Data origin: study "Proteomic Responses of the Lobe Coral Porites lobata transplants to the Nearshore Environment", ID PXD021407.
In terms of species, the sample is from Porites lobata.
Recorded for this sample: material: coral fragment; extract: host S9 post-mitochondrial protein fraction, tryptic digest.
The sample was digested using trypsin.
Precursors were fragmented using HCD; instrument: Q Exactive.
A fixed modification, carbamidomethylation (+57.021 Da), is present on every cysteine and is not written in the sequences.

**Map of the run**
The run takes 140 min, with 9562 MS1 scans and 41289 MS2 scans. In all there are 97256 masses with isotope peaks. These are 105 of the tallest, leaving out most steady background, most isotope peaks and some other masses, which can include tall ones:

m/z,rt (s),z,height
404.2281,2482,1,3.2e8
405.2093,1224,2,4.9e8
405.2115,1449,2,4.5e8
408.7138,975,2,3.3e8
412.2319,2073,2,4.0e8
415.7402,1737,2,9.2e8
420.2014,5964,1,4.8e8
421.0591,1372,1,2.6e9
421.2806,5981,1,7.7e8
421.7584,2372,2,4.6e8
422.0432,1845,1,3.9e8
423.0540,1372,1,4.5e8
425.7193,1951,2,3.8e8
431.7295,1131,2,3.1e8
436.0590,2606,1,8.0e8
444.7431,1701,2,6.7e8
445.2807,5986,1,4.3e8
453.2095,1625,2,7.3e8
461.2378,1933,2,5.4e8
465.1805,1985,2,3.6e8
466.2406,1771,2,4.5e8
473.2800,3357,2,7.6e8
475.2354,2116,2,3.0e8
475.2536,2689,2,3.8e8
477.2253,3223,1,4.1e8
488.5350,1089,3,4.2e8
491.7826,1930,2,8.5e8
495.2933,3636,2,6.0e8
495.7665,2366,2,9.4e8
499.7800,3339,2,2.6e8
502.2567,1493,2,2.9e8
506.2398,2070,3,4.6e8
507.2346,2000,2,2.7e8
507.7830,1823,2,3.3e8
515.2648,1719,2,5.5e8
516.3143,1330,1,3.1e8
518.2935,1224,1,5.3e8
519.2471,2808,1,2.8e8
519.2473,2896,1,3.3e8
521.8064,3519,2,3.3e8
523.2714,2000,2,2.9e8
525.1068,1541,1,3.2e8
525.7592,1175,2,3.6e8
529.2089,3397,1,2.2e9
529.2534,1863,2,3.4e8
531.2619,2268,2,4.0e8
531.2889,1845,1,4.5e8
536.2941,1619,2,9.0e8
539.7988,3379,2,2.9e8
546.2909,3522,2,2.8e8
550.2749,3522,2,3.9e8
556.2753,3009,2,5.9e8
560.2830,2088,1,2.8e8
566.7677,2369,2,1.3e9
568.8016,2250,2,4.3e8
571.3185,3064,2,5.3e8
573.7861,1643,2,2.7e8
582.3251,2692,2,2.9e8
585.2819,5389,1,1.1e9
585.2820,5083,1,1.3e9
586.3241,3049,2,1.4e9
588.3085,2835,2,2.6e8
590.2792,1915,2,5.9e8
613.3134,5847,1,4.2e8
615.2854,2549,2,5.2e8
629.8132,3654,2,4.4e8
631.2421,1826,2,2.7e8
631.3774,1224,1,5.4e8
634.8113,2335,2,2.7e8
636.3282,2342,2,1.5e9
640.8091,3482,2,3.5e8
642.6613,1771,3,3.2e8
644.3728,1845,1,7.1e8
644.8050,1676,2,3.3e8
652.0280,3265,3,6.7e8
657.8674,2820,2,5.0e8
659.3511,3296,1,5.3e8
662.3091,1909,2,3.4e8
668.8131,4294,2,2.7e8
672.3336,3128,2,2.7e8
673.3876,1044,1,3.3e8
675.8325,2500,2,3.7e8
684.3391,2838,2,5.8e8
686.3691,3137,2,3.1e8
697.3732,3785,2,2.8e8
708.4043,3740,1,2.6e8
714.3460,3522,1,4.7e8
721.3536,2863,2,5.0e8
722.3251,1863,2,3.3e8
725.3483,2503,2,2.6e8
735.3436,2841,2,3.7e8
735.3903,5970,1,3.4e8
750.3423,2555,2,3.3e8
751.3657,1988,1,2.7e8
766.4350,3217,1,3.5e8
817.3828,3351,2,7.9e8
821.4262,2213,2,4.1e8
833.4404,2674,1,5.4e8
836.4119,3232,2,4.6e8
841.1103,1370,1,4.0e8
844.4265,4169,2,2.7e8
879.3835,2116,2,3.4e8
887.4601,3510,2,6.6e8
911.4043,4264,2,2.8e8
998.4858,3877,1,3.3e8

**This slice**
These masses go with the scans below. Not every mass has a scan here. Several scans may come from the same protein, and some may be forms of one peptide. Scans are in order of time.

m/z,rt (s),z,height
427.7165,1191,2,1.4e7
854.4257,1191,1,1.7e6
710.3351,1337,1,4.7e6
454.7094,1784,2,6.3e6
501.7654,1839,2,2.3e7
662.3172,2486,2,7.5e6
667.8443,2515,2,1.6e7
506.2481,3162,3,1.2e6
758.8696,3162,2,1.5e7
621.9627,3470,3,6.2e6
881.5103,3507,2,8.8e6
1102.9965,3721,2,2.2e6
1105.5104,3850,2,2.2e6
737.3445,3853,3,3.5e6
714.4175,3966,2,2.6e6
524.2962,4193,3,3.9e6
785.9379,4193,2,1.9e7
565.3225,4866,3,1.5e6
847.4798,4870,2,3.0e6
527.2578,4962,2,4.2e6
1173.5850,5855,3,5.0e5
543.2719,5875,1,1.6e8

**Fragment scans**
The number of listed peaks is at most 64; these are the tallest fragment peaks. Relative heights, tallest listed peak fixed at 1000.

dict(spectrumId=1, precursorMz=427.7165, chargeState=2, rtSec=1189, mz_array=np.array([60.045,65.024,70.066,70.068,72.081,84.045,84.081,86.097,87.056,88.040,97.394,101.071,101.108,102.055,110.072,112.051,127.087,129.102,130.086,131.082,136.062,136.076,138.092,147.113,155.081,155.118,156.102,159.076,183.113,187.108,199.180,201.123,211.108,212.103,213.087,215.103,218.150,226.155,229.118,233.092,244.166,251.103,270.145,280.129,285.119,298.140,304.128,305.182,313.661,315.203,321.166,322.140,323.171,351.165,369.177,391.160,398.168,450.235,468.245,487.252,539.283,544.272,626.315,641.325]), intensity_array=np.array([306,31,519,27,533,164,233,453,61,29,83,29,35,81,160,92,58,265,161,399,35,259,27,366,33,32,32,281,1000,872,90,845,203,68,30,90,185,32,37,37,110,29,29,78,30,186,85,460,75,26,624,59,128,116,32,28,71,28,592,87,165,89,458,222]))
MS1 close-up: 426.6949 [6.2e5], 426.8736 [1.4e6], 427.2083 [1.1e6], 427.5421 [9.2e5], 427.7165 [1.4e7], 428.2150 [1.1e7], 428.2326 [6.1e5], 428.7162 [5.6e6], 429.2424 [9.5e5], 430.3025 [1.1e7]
Best hit: EVSAYSAK
Reliability: highly likely
Protein: Vinculin (PLOB_00004932, A0ABN8QBZ3)
Peak labels: 147.113 y1, 218.150 y2, 305.182 y3, 468.245 y4, 539.283 y5, 270.145 y5 2+, 626.315 y6, 313.661 y6 2+, 229.118 b2, 129.102 y1-H2O, 130.086 y1-NH3, 450.235 y4-H2O, 211.108 b2-H2O, 298.140 b3-H2O, 369.177 b4-H2O, 102.055 a1, 201.123 a2, 304.128 internal SAY-H2O, 322.140 internal SAY, 60.045 immonium S, 72.081 immonium V, 84.045 immonium E-H2O, 84.081 immonium K-NH3, 101.108 immonium K, 136.076 immonium Y

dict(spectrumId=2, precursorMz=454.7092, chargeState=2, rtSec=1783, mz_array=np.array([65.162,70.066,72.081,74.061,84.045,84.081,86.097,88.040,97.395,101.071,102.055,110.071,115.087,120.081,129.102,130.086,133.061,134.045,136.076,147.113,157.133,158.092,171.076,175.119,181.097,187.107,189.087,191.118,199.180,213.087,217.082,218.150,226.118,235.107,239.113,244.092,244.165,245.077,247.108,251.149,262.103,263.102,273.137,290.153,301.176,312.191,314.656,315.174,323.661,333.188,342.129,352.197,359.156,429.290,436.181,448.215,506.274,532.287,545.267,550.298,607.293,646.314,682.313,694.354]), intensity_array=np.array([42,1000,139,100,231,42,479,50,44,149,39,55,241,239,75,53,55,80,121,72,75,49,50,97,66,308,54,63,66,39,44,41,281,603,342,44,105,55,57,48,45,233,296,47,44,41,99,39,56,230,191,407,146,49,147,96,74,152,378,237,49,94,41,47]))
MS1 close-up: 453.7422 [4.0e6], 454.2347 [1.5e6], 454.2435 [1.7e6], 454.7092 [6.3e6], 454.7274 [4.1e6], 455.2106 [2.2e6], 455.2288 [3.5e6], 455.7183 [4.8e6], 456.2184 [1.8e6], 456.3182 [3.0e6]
Best hit: DFTPDTGR
Reliability: almost certain
Protein: pyruvate carboxylase (PLOB_00045489, A0ABN8N617)
Peak labels: 175.119 y1, 333.188 y3, 448.215 y4, 545.267 y5, 273.137 y5 2+, 646.314 y6, 323.661 y6 2+, 263.102 b2, 158.092 y1-NH3, 315.174 y3-H2O, 314.656 y6-H2O 2+, 88.040 a1, 235.107 a2, 70.066 immonium P, 74.061 immonium T, 120.081 immonium F

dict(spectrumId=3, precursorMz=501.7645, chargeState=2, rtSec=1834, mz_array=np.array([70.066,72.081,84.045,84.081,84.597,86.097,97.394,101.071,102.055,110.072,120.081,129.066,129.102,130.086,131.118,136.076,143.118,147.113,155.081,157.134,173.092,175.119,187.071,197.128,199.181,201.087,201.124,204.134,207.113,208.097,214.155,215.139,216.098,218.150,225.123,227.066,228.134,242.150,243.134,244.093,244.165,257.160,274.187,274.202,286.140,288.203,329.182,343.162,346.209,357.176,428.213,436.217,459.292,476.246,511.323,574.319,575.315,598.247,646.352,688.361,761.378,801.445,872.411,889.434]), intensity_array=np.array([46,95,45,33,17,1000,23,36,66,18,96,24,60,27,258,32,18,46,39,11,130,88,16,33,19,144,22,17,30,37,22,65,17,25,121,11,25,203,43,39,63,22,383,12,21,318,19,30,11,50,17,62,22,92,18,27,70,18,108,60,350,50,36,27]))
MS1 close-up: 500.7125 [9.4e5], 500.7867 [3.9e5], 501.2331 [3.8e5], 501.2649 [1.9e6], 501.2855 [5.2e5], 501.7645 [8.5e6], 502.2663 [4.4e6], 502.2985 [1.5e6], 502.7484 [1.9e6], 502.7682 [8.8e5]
Best hit: LQDAVSDVR
Reliability: almost certain
Protein: Vinculin (PLOB_00004932, A0ABN8QBZ3)
Peak labels: 175.119 y1, 274.187 y2, 476.246 y4, 575.315 y5, 646.352 y6, 761.378 y7, 889.434 y8, 242.150 b2, 357.176 b3, 428.213 b4, 257.160 y2-NH3, 872.411 y8-NH3, 436.217 y8-H2O 2+, 225.123 b2-NH3, 214.155 a2, 329.182 a3, 187.071 internal DA, 216.098 internal QD-CO, 244.093 internal QD, 286.140 internal DAV, 72.081 immonium V, 84.045 immonium Q-NH3, 86.097 immonium L/I, 101.071 immonium Q

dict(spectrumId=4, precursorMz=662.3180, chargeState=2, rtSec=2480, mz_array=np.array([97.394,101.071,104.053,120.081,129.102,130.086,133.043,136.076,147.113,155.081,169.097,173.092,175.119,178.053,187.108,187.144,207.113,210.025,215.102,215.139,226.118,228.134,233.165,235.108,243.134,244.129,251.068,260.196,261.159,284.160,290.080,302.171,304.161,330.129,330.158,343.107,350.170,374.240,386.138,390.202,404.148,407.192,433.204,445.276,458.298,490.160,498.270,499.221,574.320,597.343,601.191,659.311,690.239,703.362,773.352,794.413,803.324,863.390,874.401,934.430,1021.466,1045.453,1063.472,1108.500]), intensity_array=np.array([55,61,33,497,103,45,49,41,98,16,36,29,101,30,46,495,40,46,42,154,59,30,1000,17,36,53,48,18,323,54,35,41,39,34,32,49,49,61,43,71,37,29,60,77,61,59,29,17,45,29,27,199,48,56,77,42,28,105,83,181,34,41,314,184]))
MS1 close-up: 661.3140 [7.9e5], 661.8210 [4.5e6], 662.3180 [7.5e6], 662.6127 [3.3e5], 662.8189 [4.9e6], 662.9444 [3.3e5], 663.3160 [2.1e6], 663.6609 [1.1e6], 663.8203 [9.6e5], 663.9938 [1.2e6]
Best hit: FIEACEEAINK
Reliability: almost certain
Protein: Vinculin (PLOB_00004932, A0ABN8QBZ3)
Peak labels: 147.113 y1, 374.240 y3, 445.276 y4, 574.320 y5, 703.362 y6, 863.390 y7, 934.430 y8, 261.159 b2, 390.202 b3, 1063.472 b9, 129.102 y1-H2O, 130.086 y1-NH3, 244.129 y2-NH3, 233.165 a2, 228.134 internal IN, 243.134 internal IE, 290.080 internal CE, 330.129 internal EEA, 490.160 internal EACE, 120.081 immonium F, 133.043 immonium C(cam)
Probable co-eluting peptide: TISFTNPNGSER, 2+, precursor 661.82. Ions: 175.119 y1, 215.139 b2, 302.171 b3, 304.161 y2, 659.311 y6, 773.352 y7, 874.401 y8, 1021.466 y9, 1108.500 y10

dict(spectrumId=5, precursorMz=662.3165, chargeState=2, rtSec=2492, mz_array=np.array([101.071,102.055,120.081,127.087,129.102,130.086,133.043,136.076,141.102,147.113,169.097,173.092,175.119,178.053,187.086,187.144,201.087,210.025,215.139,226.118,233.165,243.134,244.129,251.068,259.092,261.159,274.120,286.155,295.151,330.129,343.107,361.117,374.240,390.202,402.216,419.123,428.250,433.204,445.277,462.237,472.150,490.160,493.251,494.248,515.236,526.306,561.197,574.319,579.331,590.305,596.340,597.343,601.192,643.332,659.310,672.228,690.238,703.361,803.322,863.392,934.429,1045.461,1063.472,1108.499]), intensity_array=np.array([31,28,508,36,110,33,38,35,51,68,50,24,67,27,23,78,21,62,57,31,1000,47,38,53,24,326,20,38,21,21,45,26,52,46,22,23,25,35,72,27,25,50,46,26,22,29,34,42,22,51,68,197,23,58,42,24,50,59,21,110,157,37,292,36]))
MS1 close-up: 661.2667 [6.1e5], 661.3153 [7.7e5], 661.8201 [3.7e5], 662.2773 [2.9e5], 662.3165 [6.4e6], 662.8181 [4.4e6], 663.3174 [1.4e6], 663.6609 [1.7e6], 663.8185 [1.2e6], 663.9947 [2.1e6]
The same precursor as scan 4 and at about the same time. Recurring here: that scan's b9, y1, y3, y4, y5, y6, y7 and y8.
Best hit: FIEACEEAINK
Reliability: almost certain
Protein: Vinculin (PLOB_00004932, A0ABN8QBZ3)
Peak labels: 147.113 y1, 374.240 y3, 445.277 y4, 574.319 y5, 703.361 y6, 863.392 y7, 934.429 y8, 261.159 b2, 390.202 b3, 1063.472 b9, 129.102 y1-H2O, 130.086 y1-NH3, 244.129 y2-NH3, 428.250 y4-NH3, 1045.461 b9-H2O, 233.165 a2, 173.092 internal EA-CO, 201.087 internal EA, 215.139 internal IE-CO, 243.134 internal IE, 259.092 internal EE, 330.129 internal EEA, 343.107 internal EAC-H2O, 361.117 internal EAC, 419.123 internal CEE, 490.160 internal EACE, 102.055 immonium E, 120.081 immonium F, 133.043 immonium C(cam)

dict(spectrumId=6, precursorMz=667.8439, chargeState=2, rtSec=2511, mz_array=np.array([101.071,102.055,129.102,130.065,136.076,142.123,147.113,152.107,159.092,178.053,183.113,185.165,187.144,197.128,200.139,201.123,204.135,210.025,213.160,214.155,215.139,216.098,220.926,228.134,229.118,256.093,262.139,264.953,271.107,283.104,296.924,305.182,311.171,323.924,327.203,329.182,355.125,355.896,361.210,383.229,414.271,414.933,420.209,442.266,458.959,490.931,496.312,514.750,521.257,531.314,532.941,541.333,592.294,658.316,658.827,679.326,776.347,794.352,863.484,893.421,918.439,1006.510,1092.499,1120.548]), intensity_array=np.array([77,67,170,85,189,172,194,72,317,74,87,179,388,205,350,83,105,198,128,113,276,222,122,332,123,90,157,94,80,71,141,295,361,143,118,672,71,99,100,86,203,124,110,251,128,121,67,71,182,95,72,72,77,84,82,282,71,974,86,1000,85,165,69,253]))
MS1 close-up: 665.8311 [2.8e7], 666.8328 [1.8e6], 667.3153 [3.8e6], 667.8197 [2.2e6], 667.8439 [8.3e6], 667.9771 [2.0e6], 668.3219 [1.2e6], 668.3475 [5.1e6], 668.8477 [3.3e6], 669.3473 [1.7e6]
Best hit: LTNLVDSATDTGK
Reliability: almost certain
Protein: Vinculin (PLOB_00004932, A0ABN8QBZ3)
Peak labels: 147.113 y1, 204.135 y2, 305.182 y3, 420.209 y4, 521.257 y5, 592.294 y6, 679.326 y7, 794.352 y8, 893.421 y9, 1006.510 y10, 1120.548 y11, 215.139 b2, 329.182 b3, 442.266 b4, 541.333 b5, 129.102 y1-H2O, 776.347 y8-H2O, 197.128 b2-H2O, 311.171 b3-H2O, 187.144 a2, 414.271 a4, 185.165 internal LV-CO, 200.139 internal NL-CO, 213.160 internal LV, 216.098 internal TN, 228.134 internal NL, 327.203 internal NLV

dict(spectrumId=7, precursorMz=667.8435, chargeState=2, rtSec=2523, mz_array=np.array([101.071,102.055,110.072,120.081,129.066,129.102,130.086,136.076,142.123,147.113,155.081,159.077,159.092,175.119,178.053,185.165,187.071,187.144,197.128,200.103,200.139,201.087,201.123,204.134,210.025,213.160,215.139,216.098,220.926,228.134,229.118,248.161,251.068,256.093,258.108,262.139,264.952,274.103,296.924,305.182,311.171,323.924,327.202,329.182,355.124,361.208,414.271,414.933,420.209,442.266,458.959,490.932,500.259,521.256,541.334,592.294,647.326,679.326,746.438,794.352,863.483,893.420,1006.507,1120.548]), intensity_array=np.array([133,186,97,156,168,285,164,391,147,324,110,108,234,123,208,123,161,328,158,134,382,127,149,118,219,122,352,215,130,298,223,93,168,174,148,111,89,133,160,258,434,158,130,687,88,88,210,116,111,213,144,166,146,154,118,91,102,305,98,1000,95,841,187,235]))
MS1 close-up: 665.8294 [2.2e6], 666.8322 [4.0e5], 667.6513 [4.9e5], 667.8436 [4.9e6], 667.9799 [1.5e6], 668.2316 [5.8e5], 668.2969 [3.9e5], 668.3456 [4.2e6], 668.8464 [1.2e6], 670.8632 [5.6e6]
Same precursor as scan 6 and at about the same time. Shared peaks include scan 6's y4, y5, y6, y7, y8, y9, y10 and y11.
Best hit: LTNLVDSATDTGK
Reliability: almost certain
Protein: Vinculin (PLOB_00004932, A0ABN8QBZ3)
Peak labels: 147.113 y1, 204.134 y2, 305.182 y3, 420.209 y4, 521.256 y5, 592.294 y6, 679.326 y7, 794.352 y8, 893.420 y9, 1006.507 y10, 1120.548 y11, 215.139 b2, 329.182 b3, 442.266 b4, 541.334 b5, 129.102 y1-H2O, 130.086 y1-NH3, 197.128 b2-H2O, 311.171 b3-H2O, 187.144 a2, 414.271 a4, 159.077 internal SA, 185.165 internal LV-CO, 200.139 internal NL-CO, 213.160 internal LV, 216.098 internal TN, 228.134 internal NL, 256.093 internal DSA-H2O, 274.103 internal DSA, 327.202 internal NLV

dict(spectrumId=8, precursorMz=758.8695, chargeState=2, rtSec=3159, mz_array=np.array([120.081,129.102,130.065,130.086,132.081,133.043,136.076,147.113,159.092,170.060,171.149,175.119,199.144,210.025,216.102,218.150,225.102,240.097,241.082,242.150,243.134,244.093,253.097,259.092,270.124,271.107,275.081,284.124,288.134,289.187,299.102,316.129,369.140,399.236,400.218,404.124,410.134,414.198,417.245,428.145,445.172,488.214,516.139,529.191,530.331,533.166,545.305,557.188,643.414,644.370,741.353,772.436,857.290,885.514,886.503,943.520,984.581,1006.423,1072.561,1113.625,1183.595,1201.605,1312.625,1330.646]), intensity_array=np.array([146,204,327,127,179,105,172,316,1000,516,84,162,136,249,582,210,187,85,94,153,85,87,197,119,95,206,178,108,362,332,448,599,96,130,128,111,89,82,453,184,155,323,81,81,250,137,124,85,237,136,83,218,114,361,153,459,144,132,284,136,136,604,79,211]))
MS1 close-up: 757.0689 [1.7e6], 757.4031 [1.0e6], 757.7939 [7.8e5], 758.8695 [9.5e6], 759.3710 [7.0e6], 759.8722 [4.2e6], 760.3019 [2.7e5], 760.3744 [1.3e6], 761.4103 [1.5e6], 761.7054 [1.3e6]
Best hit: WEEEGNELIQAAK
Reliability: almost certain
Protein: Vinculin (PLOB_00004932, A0ABN8QBZ3)
Peak labels: 147.113 y1, 218.150 y2, 289.187 y3, 417.245 y4, 530.331 y5, 643.414 y6, 886.503 y8, 943.520 y9, 1072.561 y10, 1201.605 y11, 1330.646 y12, 316.129 b2, 445.172 b3, 129.102 y1-H2O, 130.086 y1-NH3, 399.236 y4-H2O, 400.218 y4-NH3, 1183.595 y11-H2O, 857.290 b7-NH3, 288.134 a2, 241.082 internal EE-H2O, 242.150 internal IQ, 243.134 internal EL, 244.093 internal NE, 259.092 internal EE, 414.198 internal GNEL, 159.092 immonium W
Probable co-eluting peptide: CNEEVIQVEQLR, 2+, precursor 758.88. Ions: 175.119 y1, 275.081 b2, 404.124 b3, 533.166 b4, 545.305 y4, 644.370 y5, 772.436 y6, 885.514 y7, 984.581 y8, 1113.625 y9

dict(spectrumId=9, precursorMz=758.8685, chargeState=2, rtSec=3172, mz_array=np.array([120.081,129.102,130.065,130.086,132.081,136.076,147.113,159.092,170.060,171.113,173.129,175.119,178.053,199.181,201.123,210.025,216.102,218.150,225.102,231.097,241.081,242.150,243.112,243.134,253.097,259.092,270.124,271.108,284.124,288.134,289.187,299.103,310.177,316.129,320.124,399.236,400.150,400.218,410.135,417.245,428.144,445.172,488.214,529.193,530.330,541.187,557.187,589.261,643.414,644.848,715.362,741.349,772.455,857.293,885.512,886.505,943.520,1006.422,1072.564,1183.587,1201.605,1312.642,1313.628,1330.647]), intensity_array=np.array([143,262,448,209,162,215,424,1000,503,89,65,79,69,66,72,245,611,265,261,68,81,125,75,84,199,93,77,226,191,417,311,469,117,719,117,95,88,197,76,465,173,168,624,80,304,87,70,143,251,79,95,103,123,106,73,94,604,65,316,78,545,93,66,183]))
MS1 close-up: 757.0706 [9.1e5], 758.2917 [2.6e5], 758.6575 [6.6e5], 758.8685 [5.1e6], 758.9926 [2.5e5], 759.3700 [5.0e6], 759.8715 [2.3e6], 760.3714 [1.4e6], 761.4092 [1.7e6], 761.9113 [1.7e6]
Same precursor as scan 8 and at about the same time. Recurring here: that scan's y4, y5, y6, y8, y9, y10, y11 and y12.
Best hit: WEEEGNELIQAAK
Reliability: almost certain
Protein: Vinculin (PLOB_00004932, A0ABN8QBZ3)
Peak labels: 147.113 y1, 218.150 y2, 289.187 y3, 417.245 y4, 530.330 y5, 643.414 y6, 772.455 y7, 886.505 y8, 943.520 y9, 1072.564 y10, 1201.605 y11, 1330.647 y12, 316.129 b2, 445.172 b3, 129.102 y1-H2O, 130.086 y1-NH3, 201.123 y2-NH3, 399.236 y4-H2O, 400.218 y4-NH3, 1183.587 y11-H2O, 1312.642 y12-H2O, 1313.628 y12-NH3, 857.293 b7-NH3, 288.134 a2, 231.097 internal EE-CO, 241.081 internal EE-H2O, 242.150 internal IQ, 243.134 internal EL, 259.092 internal EE, 159.092 immonium W

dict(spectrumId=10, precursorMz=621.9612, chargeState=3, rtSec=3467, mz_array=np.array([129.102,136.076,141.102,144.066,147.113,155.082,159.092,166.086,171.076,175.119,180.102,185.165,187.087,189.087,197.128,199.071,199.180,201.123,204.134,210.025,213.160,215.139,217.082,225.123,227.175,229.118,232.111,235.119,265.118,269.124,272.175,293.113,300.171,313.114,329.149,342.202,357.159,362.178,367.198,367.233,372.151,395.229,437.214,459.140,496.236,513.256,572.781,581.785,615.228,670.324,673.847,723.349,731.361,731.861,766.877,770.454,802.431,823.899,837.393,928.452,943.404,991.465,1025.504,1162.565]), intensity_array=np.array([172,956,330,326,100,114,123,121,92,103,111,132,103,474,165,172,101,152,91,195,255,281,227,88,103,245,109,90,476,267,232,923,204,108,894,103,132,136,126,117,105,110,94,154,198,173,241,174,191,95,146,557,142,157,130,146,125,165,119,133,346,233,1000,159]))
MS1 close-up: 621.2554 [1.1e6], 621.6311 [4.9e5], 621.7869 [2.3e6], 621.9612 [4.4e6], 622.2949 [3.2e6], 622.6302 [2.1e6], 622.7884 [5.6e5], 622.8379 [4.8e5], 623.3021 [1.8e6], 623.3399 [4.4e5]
Best hit: DTNADAIHPGYGFLSER selected as M+1
Reliability: almost certain
Protein: pyruvate carboxylase (PLOB_00045489, A0ABN8N617)
Peak labels: 175.119 y1, 928.452 y8, 1025.504 y9, 513.256 y9 2+, 1162.565 y10, 581.785 y10 2+, 673.847 y12 2+, 731.361 y13 2+, 766.877 y14 2+, 823.899 y15 2+, 217.082 b2, 572.781 y10-H2O 2+, 199.071 b2-H2O, 313.114 b3-H2O, 189.087 a2, 372.151 internal NADA, 437.214 internal DAIH, 136.076 immonium Y, 731.861 y13 2+ M+1

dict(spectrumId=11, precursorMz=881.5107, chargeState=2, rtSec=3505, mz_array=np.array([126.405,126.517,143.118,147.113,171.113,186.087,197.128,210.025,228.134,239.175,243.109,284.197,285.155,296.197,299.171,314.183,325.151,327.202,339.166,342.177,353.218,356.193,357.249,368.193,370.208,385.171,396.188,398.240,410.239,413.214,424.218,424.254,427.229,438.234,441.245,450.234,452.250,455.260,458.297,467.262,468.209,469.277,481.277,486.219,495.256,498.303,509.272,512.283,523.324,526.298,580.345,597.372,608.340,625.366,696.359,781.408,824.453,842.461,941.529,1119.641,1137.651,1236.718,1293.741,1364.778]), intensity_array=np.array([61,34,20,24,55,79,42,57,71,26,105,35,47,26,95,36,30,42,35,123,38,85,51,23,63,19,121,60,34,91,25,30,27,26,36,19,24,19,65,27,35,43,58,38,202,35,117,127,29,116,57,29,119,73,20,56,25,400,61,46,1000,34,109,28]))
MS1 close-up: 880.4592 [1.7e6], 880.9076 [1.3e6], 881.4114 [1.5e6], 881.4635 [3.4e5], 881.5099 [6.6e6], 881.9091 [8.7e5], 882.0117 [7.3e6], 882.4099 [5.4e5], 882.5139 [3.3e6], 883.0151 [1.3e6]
Best hit: VAINAGVPVVPGTETPIK
Reliability: almost certain
Protein: pyruvate carboxylase (PLOB_00045489, A0ABN8N617)
Peak labels: 147.113 y1, 357.249 y3, 458.297 y4, 842.461 y8, 941.529 y9, 1137.651 y11, 1236.718 y12, 1293.741 y13, 1364.778 y14, 171.113 b2, 284.197 b3, 398.240 b4, 469.277 b5, 526.298 b6, 625.366 b7, 824.453 y8-H2O, 1119.641 y11-H2O, 452.250 b5-NH3, 509.272 b6-NH3, 608.340 b7-NH3, 143.118 a2, 498.303 a6, 597.372 a7, 186.087 internal NA, 197.128 internal VP, 228.134 internal IN, 243.109 internal NAG, 296.197 internal VPV, 299.171 internal AIN, 342.177 internal NAGV, 353.218 internal GVPV, 356.193 internal INAG, 370.208 internal AINA, 385.171 internal PGTE, 486.219 internal PGTET

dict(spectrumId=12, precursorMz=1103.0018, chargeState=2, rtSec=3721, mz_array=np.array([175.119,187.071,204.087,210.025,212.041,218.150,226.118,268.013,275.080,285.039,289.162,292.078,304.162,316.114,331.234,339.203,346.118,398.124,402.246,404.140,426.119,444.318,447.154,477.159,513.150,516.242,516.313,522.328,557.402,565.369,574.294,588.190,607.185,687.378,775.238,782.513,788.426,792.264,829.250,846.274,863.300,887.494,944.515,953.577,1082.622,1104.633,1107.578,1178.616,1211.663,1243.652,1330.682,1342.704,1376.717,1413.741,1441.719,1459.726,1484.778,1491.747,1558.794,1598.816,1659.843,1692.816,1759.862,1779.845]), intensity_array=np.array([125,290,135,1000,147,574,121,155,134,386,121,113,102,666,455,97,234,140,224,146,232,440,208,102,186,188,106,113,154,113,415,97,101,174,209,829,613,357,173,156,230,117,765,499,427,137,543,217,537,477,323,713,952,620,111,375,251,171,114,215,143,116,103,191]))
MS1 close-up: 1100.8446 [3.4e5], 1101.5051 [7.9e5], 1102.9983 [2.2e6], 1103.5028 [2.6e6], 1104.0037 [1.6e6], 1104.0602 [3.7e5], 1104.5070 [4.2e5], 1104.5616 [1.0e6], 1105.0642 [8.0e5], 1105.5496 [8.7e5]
Best hit: DAEMCNAAMEEGNPQLLIAK
Reliability: almost certain
Protein: Vinculin (PLOB_00004932, A0ABN8QBZ3)
Peak labels: 218.150 y2, 331.234 y3, 444.318 y4, 557.402 y5, 782.513 y7, 953.577 y9, 1082.622 y10, 1211.663 y11, 1342.704 y12, 1413.741 y13, 1484.778 y14, 1598.816 y15, 187.071 b2, 316.114 b3, 447.154 b4, 607.185 b5, 792.264 b7, 863.300 b8, 775.238 b7-NH3, 846.274 b8-NH3, 226.118 internal PQ, 275.080 internal CN, 292.078 internal MC, 339.203 internal PQL, 346.118 internal CNA, 477.159 internal MCNA, 565.369 internal PQLLI

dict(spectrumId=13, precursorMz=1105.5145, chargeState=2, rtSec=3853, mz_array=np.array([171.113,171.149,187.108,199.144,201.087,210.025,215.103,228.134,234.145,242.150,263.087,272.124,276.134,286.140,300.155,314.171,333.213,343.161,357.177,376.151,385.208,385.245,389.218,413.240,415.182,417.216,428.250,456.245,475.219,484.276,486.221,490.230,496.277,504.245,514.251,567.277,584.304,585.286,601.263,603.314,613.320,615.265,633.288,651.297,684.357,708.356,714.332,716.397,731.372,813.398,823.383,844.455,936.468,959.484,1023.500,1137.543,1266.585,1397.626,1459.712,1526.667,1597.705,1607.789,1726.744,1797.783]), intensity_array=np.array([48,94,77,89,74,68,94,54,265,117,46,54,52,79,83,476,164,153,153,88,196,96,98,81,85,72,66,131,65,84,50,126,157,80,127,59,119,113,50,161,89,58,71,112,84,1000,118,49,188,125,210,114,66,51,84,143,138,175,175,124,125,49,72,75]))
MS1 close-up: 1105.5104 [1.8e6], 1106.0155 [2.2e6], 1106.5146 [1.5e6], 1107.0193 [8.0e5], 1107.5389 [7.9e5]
Best hit: VVDVAEAEMENSLDPDYVSK
Reliability: almost certain
Protein: Vinculin (PLOB_00004932, A0ABN8QBZ3)
Peak labels: 234.145 y2, 333.213 y3, 496.277 y4, 708.356 y6, 823.383 y7, 936.468 y8, 1023.500 y9, 1137.543 y10, 1266.585 y11, 1397.626 y12, 1526.667 y13, 1597.705 y14, 1726.744 y15, 1797.783 y16, 199.144 b2, 314.171 b3, 413.240 b4, 484.276 b5, 613.320 b6, 684.357 b7, 813.398 b8, 171.149 a2, 385.245 a4, 171.113 internal VA, 187.108 internal VS, 201.087 internal AE, 215.103 internal VD, 272.124 internal AEA, 286.140 internal DVA, 300.155 internal VAE, 376.151 internal PDY, 385.208 internal VDVA, 415.182 internal DVAE, 475.219 internal PDYV

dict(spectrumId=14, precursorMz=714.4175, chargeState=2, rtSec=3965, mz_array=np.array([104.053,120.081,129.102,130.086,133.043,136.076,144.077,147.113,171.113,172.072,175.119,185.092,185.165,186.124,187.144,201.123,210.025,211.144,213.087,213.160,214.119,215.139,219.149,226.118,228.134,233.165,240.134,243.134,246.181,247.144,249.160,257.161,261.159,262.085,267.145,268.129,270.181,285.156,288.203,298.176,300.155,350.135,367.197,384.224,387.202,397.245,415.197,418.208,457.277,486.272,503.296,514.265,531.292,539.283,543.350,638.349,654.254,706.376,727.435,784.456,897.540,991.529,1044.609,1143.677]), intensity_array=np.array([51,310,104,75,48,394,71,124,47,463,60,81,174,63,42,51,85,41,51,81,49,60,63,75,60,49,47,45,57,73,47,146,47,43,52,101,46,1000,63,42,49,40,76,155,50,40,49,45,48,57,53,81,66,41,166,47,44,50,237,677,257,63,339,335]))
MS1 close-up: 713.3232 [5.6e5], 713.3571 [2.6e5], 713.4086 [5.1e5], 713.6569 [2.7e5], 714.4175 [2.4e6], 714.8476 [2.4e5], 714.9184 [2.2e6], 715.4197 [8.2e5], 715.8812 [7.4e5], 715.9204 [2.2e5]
Best hit: NGIVFIGPSPSIVK
Reliability: almost certain
Protein: pyruvate carboxylase (PLOB_00045489, A0ABN8N617)
Peak labels: 147.113 y1, 246.181 y2, 543.350 y5, 727.435 y7, 784.456 y8, 897.540 y9, 1044.609 y10, 1143.677 y11, 172.072 b2, 285.156 b3, 384.224 b4, 531.292 b5, 129.102 y1-H2O, 130.086 y1-NH3, 267.145 b3-H2O, 268.129 b3-NH3, 367.197 b4-NH3, 514.265 b5-NH3, 144.077 a2, 257.161 a3, 503.296 a5, 171.113 internal GI, 185.092 internal PS, 185.165 internal IV-CO, 201.123 internal SI, 213.160 internal IV, 219.149 internal VF-CO, 233.165 internal FI-CO, 247.144 internal VF, 261.159 internal FI, 270.181 internal GIV, 298.176 internal PSI, 397.245 internal PSIV, 120.081 immonium F

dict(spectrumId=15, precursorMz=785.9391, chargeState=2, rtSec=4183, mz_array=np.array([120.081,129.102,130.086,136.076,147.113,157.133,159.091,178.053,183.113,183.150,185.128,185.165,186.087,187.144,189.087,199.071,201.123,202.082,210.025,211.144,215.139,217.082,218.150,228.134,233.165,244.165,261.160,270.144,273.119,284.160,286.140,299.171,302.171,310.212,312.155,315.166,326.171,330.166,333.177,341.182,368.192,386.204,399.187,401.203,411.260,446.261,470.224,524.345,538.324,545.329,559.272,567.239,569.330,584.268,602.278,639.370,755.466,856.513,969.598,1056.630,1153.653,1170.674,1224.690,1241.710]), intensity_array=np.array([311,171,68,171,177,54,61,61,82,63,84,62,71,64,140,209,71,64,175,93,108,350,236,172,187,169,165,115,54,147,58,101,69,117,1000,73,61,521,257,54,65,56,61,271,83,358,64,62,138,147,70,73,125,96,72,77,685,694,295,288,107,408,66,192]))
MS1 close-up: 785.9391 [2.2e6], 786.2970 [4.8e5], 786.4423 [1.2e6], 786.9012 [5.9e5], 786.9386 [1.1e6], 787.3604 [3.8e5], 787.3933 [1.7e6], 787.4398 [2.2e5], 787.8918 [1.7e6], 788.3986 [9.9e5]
Best hit: DTLANSITPLVIDAK
Reliability: almost certain
Protein: Vinculin (PLOB_00004932, A0ABN8QBZ3)
Peak labels: 147.113 y1, 218.150 y2, 333.177 y3, 446.261 y4, 545.329 y5, 755.466 y7, 856.513 y8, 969.598 y9, 1056.630 y10, 1170.674 y11, 1241.710 y12, 217.082 b2, 330.166 b3, 401.203 b4, 602.278 b6, 129.102 y1-H2O, 130.086 y1-NH3, 201.123 y2-NH3, 315.166 y3-H2O, 1153.653 y11-NH3, 1224.690 y12-NH3, 199.071 b2-H2O, 312.155 b3-H2O, 584.268 b6-H2O, 189.087 a2, 302.171 a3, 157.133 internal LA-CO, 183.150 internal PL-CO, 185.128 internal LA, 186.087 internal AN, 187.144 internal TL-CO, 202.082 internal NS, 211.144 internal PL, 215.139 internal TL, 273.119 internal ANS, 299.171 internal LAN, 310.212 internal PLV, 386.204 internal LANS, 411.260 internal TPLV, 538.324 internal PLVID

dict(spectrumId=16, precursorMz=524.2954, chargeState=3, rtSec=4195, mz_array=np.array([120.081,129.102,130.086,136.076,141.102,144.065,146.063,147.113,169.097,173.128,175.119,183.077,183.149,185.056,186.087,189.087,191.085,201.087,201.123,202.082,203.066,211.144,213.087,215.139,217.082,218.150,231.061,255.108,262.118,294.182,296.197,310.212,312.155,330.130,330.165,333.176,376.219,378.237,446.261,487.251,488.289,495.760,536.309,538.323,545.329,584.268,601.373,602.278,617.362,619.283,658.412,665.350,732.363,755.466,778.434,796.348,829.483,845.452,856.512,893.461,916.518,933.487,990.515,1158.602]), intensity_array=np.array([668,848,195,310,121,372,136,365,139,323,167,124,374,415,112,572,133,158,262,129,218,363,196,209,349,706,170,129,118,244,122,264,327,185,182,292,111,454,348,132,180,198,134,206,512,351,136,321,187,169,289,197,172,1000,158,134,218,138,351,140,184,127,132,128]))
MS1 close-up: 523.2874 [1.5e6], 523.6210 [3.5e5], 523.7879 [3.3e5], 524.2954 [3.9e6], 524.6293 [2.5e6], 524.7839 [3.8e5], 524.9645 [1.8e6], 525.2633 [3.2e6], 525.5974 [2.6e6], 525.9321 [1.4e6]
The same neutral mass as scan 15, in a different charge state and at about the same time. Recurring here: scan 15's b6, y1, y2, y3, y4, y5, y7 and y8.
Best hit: DTLANSITPLVIDAK
Reliability: almost certain
Protein: Vinculin (PLOB_00004932, A0ABN8QBZ3)
Peak labels: 147.113 y1, 218.150 y2, 333.176 y3, 446.261 y4, 545.329 y5, 658.412 y6, 755.466 y7, 378.237 y7 2+, 856.512 y8, 217.082 b2, 330.165 b3, 602.278 b6, 129.102 y1-H2O, 130.086 y1-NH3, 201.123 y2-NH3, 312.155 b3-H2O, 584.268 b6-H2O, 189.087 a2, 183.149 internal PL-CO, 186.087 internal AN, 202.082 internal NS, 211.144 internal PL, 215.139 internal TL, 310.212 internal PLV, 538.323 internal PLVID
Probable co-eluting peptide: DDGKPAPDLEELFK, 3+, precursor 525.26. Ions: 231.061 b2, 294.182 y2, 536.309 y4, 665.350 y5, 778.434 y6, 796.348 b8, 893.461 y7, 990.515 y8, 1158.602 y10

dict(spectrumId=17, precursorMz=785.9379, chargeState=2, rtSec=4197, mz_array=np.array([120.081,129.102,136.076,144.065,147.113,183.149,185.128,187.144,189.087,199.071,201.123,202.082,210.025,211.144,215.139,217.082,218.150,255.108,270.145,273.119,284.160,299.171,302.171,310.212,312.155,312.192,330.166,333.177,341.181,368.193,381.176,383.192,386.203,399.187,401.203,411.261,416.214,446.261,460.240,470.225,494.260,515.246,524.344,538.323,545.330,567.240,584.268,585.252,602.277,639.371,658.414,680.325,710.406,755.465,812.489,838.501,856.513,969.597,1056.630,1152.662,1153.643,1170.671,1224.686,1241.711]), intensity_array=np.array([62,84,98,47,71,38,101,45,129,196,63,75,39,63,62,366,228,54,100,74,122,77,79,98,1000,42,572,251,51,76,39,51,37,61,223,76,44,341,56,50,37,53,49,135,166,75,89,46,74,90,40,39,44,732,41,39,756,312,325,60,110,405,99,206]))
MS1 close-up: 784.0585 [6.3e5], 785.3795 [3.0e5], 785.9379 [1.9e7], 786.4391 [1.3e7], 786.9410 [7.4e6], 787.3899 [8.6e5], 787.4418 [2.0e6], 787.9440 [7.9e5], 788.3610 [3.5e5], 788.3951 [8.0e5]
The same precursor as scan 15 and at about the same time. Shared peaks include scan 15's y4, y5, y7, y8, y9, y10, y11 and y12.
Best hit: DTLANSITPLVIDAK
Reliability: almost certain
Protein: Vinculin (PLOB_00004932, A0ABN8QBZ3)
Peak labels: 147.113 y1, 218.150 y2, 333.177 y3, 446.261 y4, 545.330 y5, 658.414 y6, 755.465 y7, 856.513 y8, 969.597 y9, 1056.630 y10, 1170.671 y11, 1241.711 y12, 217.082 b2, 330.166 b3, 401.203 b4, 515.246 b5, 602.277 b6, 129.102 y1-H2O, 201.123 y2-NH3, 838.501 y8-H2O, 1152.662 y11-H2O, 1153.643 y11-NH3, 1224.686 y12-NH3, 199.071 b2-H2O, 312.155 b3-H2O, 383.192 b4-H2O, 584.268 b6-H2O, 585.252 b6-NH3, 189.087 a2, 302.171 a3, 183.149 internal PL-CO, 185.128 internal LA, 187.144 internal TL-CO, 202.082 internal NS, 211.144 internal PL, 215.139 internal TL, 255.108 internal ANS-H2O, 273.119 internal ANS, 299.171 internal LAN, 310.212 internal PLV, 312.192 internal ITP, 386.203 internal LANS, 411.261 internal TPLV, 416.214 internal NSIT, 538.323 internal PLVID

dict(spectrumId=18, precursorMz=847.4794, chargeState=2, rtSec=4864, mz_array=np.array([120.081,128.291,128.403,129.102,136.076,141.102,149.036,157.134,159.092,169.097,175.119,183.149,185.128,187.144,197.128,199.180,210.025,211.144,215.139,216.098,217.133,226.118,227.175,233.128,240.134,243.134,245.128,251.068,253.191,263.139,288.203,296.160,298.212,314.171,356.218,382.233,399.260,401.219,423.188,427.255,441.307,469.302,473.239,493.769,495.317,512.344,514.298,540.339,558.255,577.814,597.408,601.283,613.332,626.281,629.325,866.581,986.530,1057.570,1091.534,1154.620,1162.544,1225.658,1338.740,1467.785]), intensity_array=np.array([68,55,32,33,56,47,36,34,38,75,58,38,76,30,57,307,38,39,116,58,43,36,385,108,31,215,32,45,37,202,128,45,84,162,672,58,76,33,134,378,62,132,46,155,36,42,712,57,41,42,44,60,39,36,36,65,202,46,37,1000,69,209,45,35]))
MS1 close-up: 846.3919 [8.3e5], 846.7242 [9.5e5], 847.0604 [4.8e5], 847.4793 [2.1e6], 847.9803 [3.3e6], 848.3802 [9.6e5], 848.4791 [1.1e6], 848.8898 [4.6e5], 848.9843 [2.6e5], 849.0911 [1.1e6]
Best hit: IIEIAPAPFLDPEIR
Reliability: almost certain
Protein: pyruvate carboxylase (PLOB_00045489, A0ABN8N617)
Peak labels: 175.119 y1, 288.203 y2, 514.298 y4, 629.325 y5, 986.530 y8, 493.769 y8 2+, 1057.570 y9, 1154.620 y10, 577.814 y10 2+, 1225.658 y11, 613.332 y11 2+, 1338.740 y12, 1467.785 y13, 227.175 b2, 356.218 b3, 469.302 b4, 540.339 b5, 199.180 a2, 441.307 a4, 512.344 a5, 141.102 internal AP-CO, 157.134 internal IA-CO, 169.097 internal AP, 185.128 internal IA, 215.139 internal IE-CO, 217.133 internal PF-CO, 240.134 internal APA, 243.134 internal IE, 245.128 internal PF, 296.160 internal EIA-H2O, 314.171 internal EIA, 427.255 internal IEIA, 473.239 internal PFLD, 120.081 immonium F

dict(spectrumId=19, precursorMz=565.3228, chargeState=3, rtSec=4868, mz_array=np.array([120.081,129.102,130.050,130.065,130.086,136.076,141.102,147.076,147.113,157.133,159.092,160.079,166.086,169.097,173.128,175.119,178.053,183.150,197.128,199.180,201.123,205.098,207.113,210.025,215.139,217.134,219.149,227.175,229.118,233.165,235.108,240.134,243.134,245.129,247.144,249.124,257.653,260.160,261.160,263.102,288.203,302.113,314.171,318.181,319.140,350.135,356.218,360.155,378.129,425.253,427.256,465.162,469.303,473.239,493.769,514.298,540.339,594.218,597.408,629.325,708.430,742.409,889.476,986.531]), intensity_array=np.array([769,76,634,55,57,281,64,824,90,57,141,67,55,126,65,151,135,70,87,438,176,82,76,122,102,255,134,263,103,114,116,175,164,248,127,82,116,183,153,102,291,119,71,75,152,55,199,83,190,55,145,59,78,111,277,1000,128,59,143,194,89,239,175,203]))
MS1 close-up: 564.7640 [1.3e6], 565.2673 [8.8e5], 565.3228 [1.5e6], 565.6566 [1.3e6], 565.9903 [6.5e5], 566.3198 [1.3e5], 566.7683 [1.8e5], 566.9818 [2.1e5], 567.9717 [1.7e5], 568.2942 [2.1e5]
Same neutral mass as scan 18, in a different charge state and at about the same time. Recurring here: that scan's b4, b5, y1, y2, y4, y5, y8 and y8 2+.
Best hit: IIEIAPAPFLDPEIR
Reliability: almost certain
Protein: pyruvate carboxylase (PLOB_00045489, A0ABN8N617)
Peak labels: 175.119 y1, 288.203 y2, 514.298 y4, 257.653 y4 2+, 629.325 y5, 742.409 y6, 889.476 y7, 986.531 y8, 493.769 y8 2+, 227.175 b2, 356.218 b3, 469.303 b4, 540.339 b5, 708.430 b7, 199.180 a2, 141.102 internal AP-CO, 169.097 internal AP, 201.123 internal LD-CO, 215.139 internal IE-CO, 217.134 internal PF-CO, 229.118 internal LD, 233.165 internal FL-CO, 240.134 internal APA, 243.134 internal IE, 245.129 internal PF, 261.160 internal FL, 314.171 internal EIA, 427.256 internal IEIA, 473.239 internal PFLD, 120.081 immonium F

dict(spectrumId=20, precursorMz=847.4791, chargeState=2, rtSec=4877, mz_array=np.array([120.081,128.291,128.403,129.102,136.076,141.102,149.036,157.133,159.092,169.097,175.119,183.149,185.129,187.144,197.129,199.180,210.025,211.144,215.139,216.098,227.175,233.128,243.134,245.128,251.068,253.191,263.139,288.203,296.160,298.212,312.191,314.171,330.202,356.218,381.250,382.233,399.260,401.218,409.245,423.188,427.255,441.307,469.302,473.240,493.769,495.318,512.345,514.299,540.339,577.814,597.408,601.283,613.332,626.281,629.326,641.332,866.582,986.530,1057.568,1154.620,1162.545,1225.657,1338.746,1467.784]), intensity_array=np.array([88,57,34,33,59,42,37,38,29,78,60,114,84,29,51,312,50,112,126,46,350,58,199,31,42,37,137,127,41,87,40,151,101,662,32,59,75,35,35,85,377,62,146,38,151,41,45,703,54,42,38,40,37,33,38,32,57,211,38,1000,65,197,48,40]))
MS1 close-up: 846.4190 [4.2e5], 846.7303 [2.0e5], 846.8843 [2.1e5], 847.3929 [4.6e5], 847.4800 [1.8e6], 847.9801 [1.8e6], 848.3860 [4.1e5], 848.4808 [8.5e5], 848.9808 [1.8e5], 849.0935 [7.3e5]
The same precursor as scan 18 and at about the same time. The peaks in common include scan 18's y8 2+, y9, y10, y10 2+, y11, y11 2+, y12 and y13.
Best hit: IIEIAPAPFLDPEIR
Reliability: almost certain
Protein: pyruvate carboxylase (PLOB_00045489, A0ABN8N617)
Peak labels: 175.119 y1, 288.203 y2, 514.299 y4, 629.326 y5, 986.530 y8, 493.769 y8 2+, 1057.568 y9, 1154.620 y10, 577.814 y10 2+, 1225.657 y11, 613.332 y11 2+, 1338.746 y12, 1467.784 y13, 227.175 b2, 356.218 b3, 469.302 b4, 540.339 b5, 199.180 a2, 441.307 a4, 512.345 a5, 141.102 internal AP-CO, 157.133 internal IA-CO, 169.097 internal AP, 185.129 internal IA, 215.139 internal IE-CO, 243.134 internal IE, 245.128 internal PF, 296.160 internal EIA-H2O, 314.171 internal EIA, 427.255 internal IEIA, 473.240 internal PFLD, 641.332 internal PAPFLD, 120.081 immonium F

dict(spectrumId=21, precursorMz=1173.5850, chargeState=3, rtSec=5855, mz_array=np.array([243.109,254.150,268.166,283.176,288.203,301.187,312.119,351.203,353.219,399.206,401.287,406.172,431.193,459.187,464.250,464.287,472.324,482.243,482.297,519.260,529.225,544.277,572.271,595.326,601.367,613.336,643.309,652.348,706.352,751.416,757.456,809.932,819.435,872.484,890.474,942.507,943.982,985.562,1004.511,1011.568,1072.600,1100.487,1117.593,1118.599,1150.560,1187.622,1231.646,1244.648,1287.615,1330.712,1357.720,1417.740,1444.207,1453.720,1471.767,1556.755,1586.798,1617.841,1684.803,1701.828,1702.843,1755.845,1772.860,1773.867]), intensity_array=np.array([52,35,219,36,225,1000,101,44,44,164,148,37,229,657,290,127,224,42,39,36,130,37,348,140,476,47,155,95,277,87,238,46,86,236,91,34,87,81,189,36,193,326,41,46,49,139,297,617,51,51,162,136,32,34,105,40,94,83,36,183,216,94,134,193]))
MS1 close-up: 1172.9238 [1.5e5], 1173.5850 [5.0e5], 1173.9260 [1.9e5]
Best hit: unknown

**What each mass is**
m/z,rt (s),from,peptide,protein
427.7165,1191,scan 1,EVSAYSAK,Vinculin (A0ABN8QBZ3)
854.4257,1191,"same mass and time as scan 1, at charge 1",EVSAYSAK,Vinculin (A0ABN8QBZ3)
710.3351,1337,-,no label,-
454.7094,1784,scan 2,DFTPDTGR,pyruvate carboxylase (A0ABN8N617)
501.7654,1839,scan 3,LQDAVSDVR,Vinculin (A0ABN8QBZ3)
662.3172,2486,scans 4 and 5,FIEACEEAINK,Vinculin (A0ABN8QBZ3)
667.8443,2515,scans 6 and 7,LTNLVDSATDTGK,Vinculin (A0ABN8QBZ3)
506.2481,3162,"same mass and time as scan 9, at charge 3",WEEEGNELIQAAK,Vinculin (A0ABN8QBZ3)
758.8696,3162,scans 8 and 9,WEEEGNELIQAAK,Vinculin (A0ABN8QBZ3)
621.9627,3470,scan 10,DTNADAIHPGYGFLSER selected as M+1,pyruvate carboxylase (A0ABN8N617)
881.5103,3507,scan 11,VAINAGVPVVPGTETPIK,pyruvate carboxylase (A0ABN8N617)
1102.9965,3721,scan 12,DAEMCNAAMEEGNPQLLIAK,Vinculin (A0ABN8QBZ3)
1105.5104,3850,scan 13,VVDVAEAEMENSLDPDYVSK,Vinculin (A0ABN8QBZ3)
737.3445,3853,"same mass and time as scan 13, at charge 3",VVDVAEAEMENSLDPDYVSK,Vinculin (A0ABN8QBZ3)
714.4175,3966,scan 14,NGIVFIGPSPSIVK,pyruvate carboxylase (A0ABN8N617)
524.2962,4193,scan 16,DTLANSITPLVIDAK,Vinculin (A0ABN8QBZ3)
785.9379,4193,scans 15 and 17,DTLANSITPLVIDAK,Vinculin (A0ABN8QBZ3)
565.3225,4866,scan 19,IIEIAPAPFLDPEIR,pyruvate carboxylase (A0ABN8N617)
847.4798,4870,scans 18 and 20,IIEIAPAPFLDPEIR,pyruvate carboxylase (A0ABN8N617)
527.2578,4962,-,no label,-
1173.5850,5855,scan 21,no label,-
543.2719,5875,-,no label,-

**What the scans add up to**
- Scans 1, 3, 4, 5, 6, 7, 8, 9, 12, 13, 15, 16 and 17: 8 peptides of Vinculin (PLOB_00004932, A0ABN8QBZ3). These scans cover residues 606-649, 660-679, 685-699, 721-729, 818-830 and 871-878 of its 967 residues.
- Scans 2, 10, 11, 14, 18, 19 and 20: 5 peptides of pyruvate carboxylase (PLOB_00045489, A0ABN8N617). These scans cover residues 167-183, 193-206, 217-234, 333-347 and 445-452 of its 1248 residues.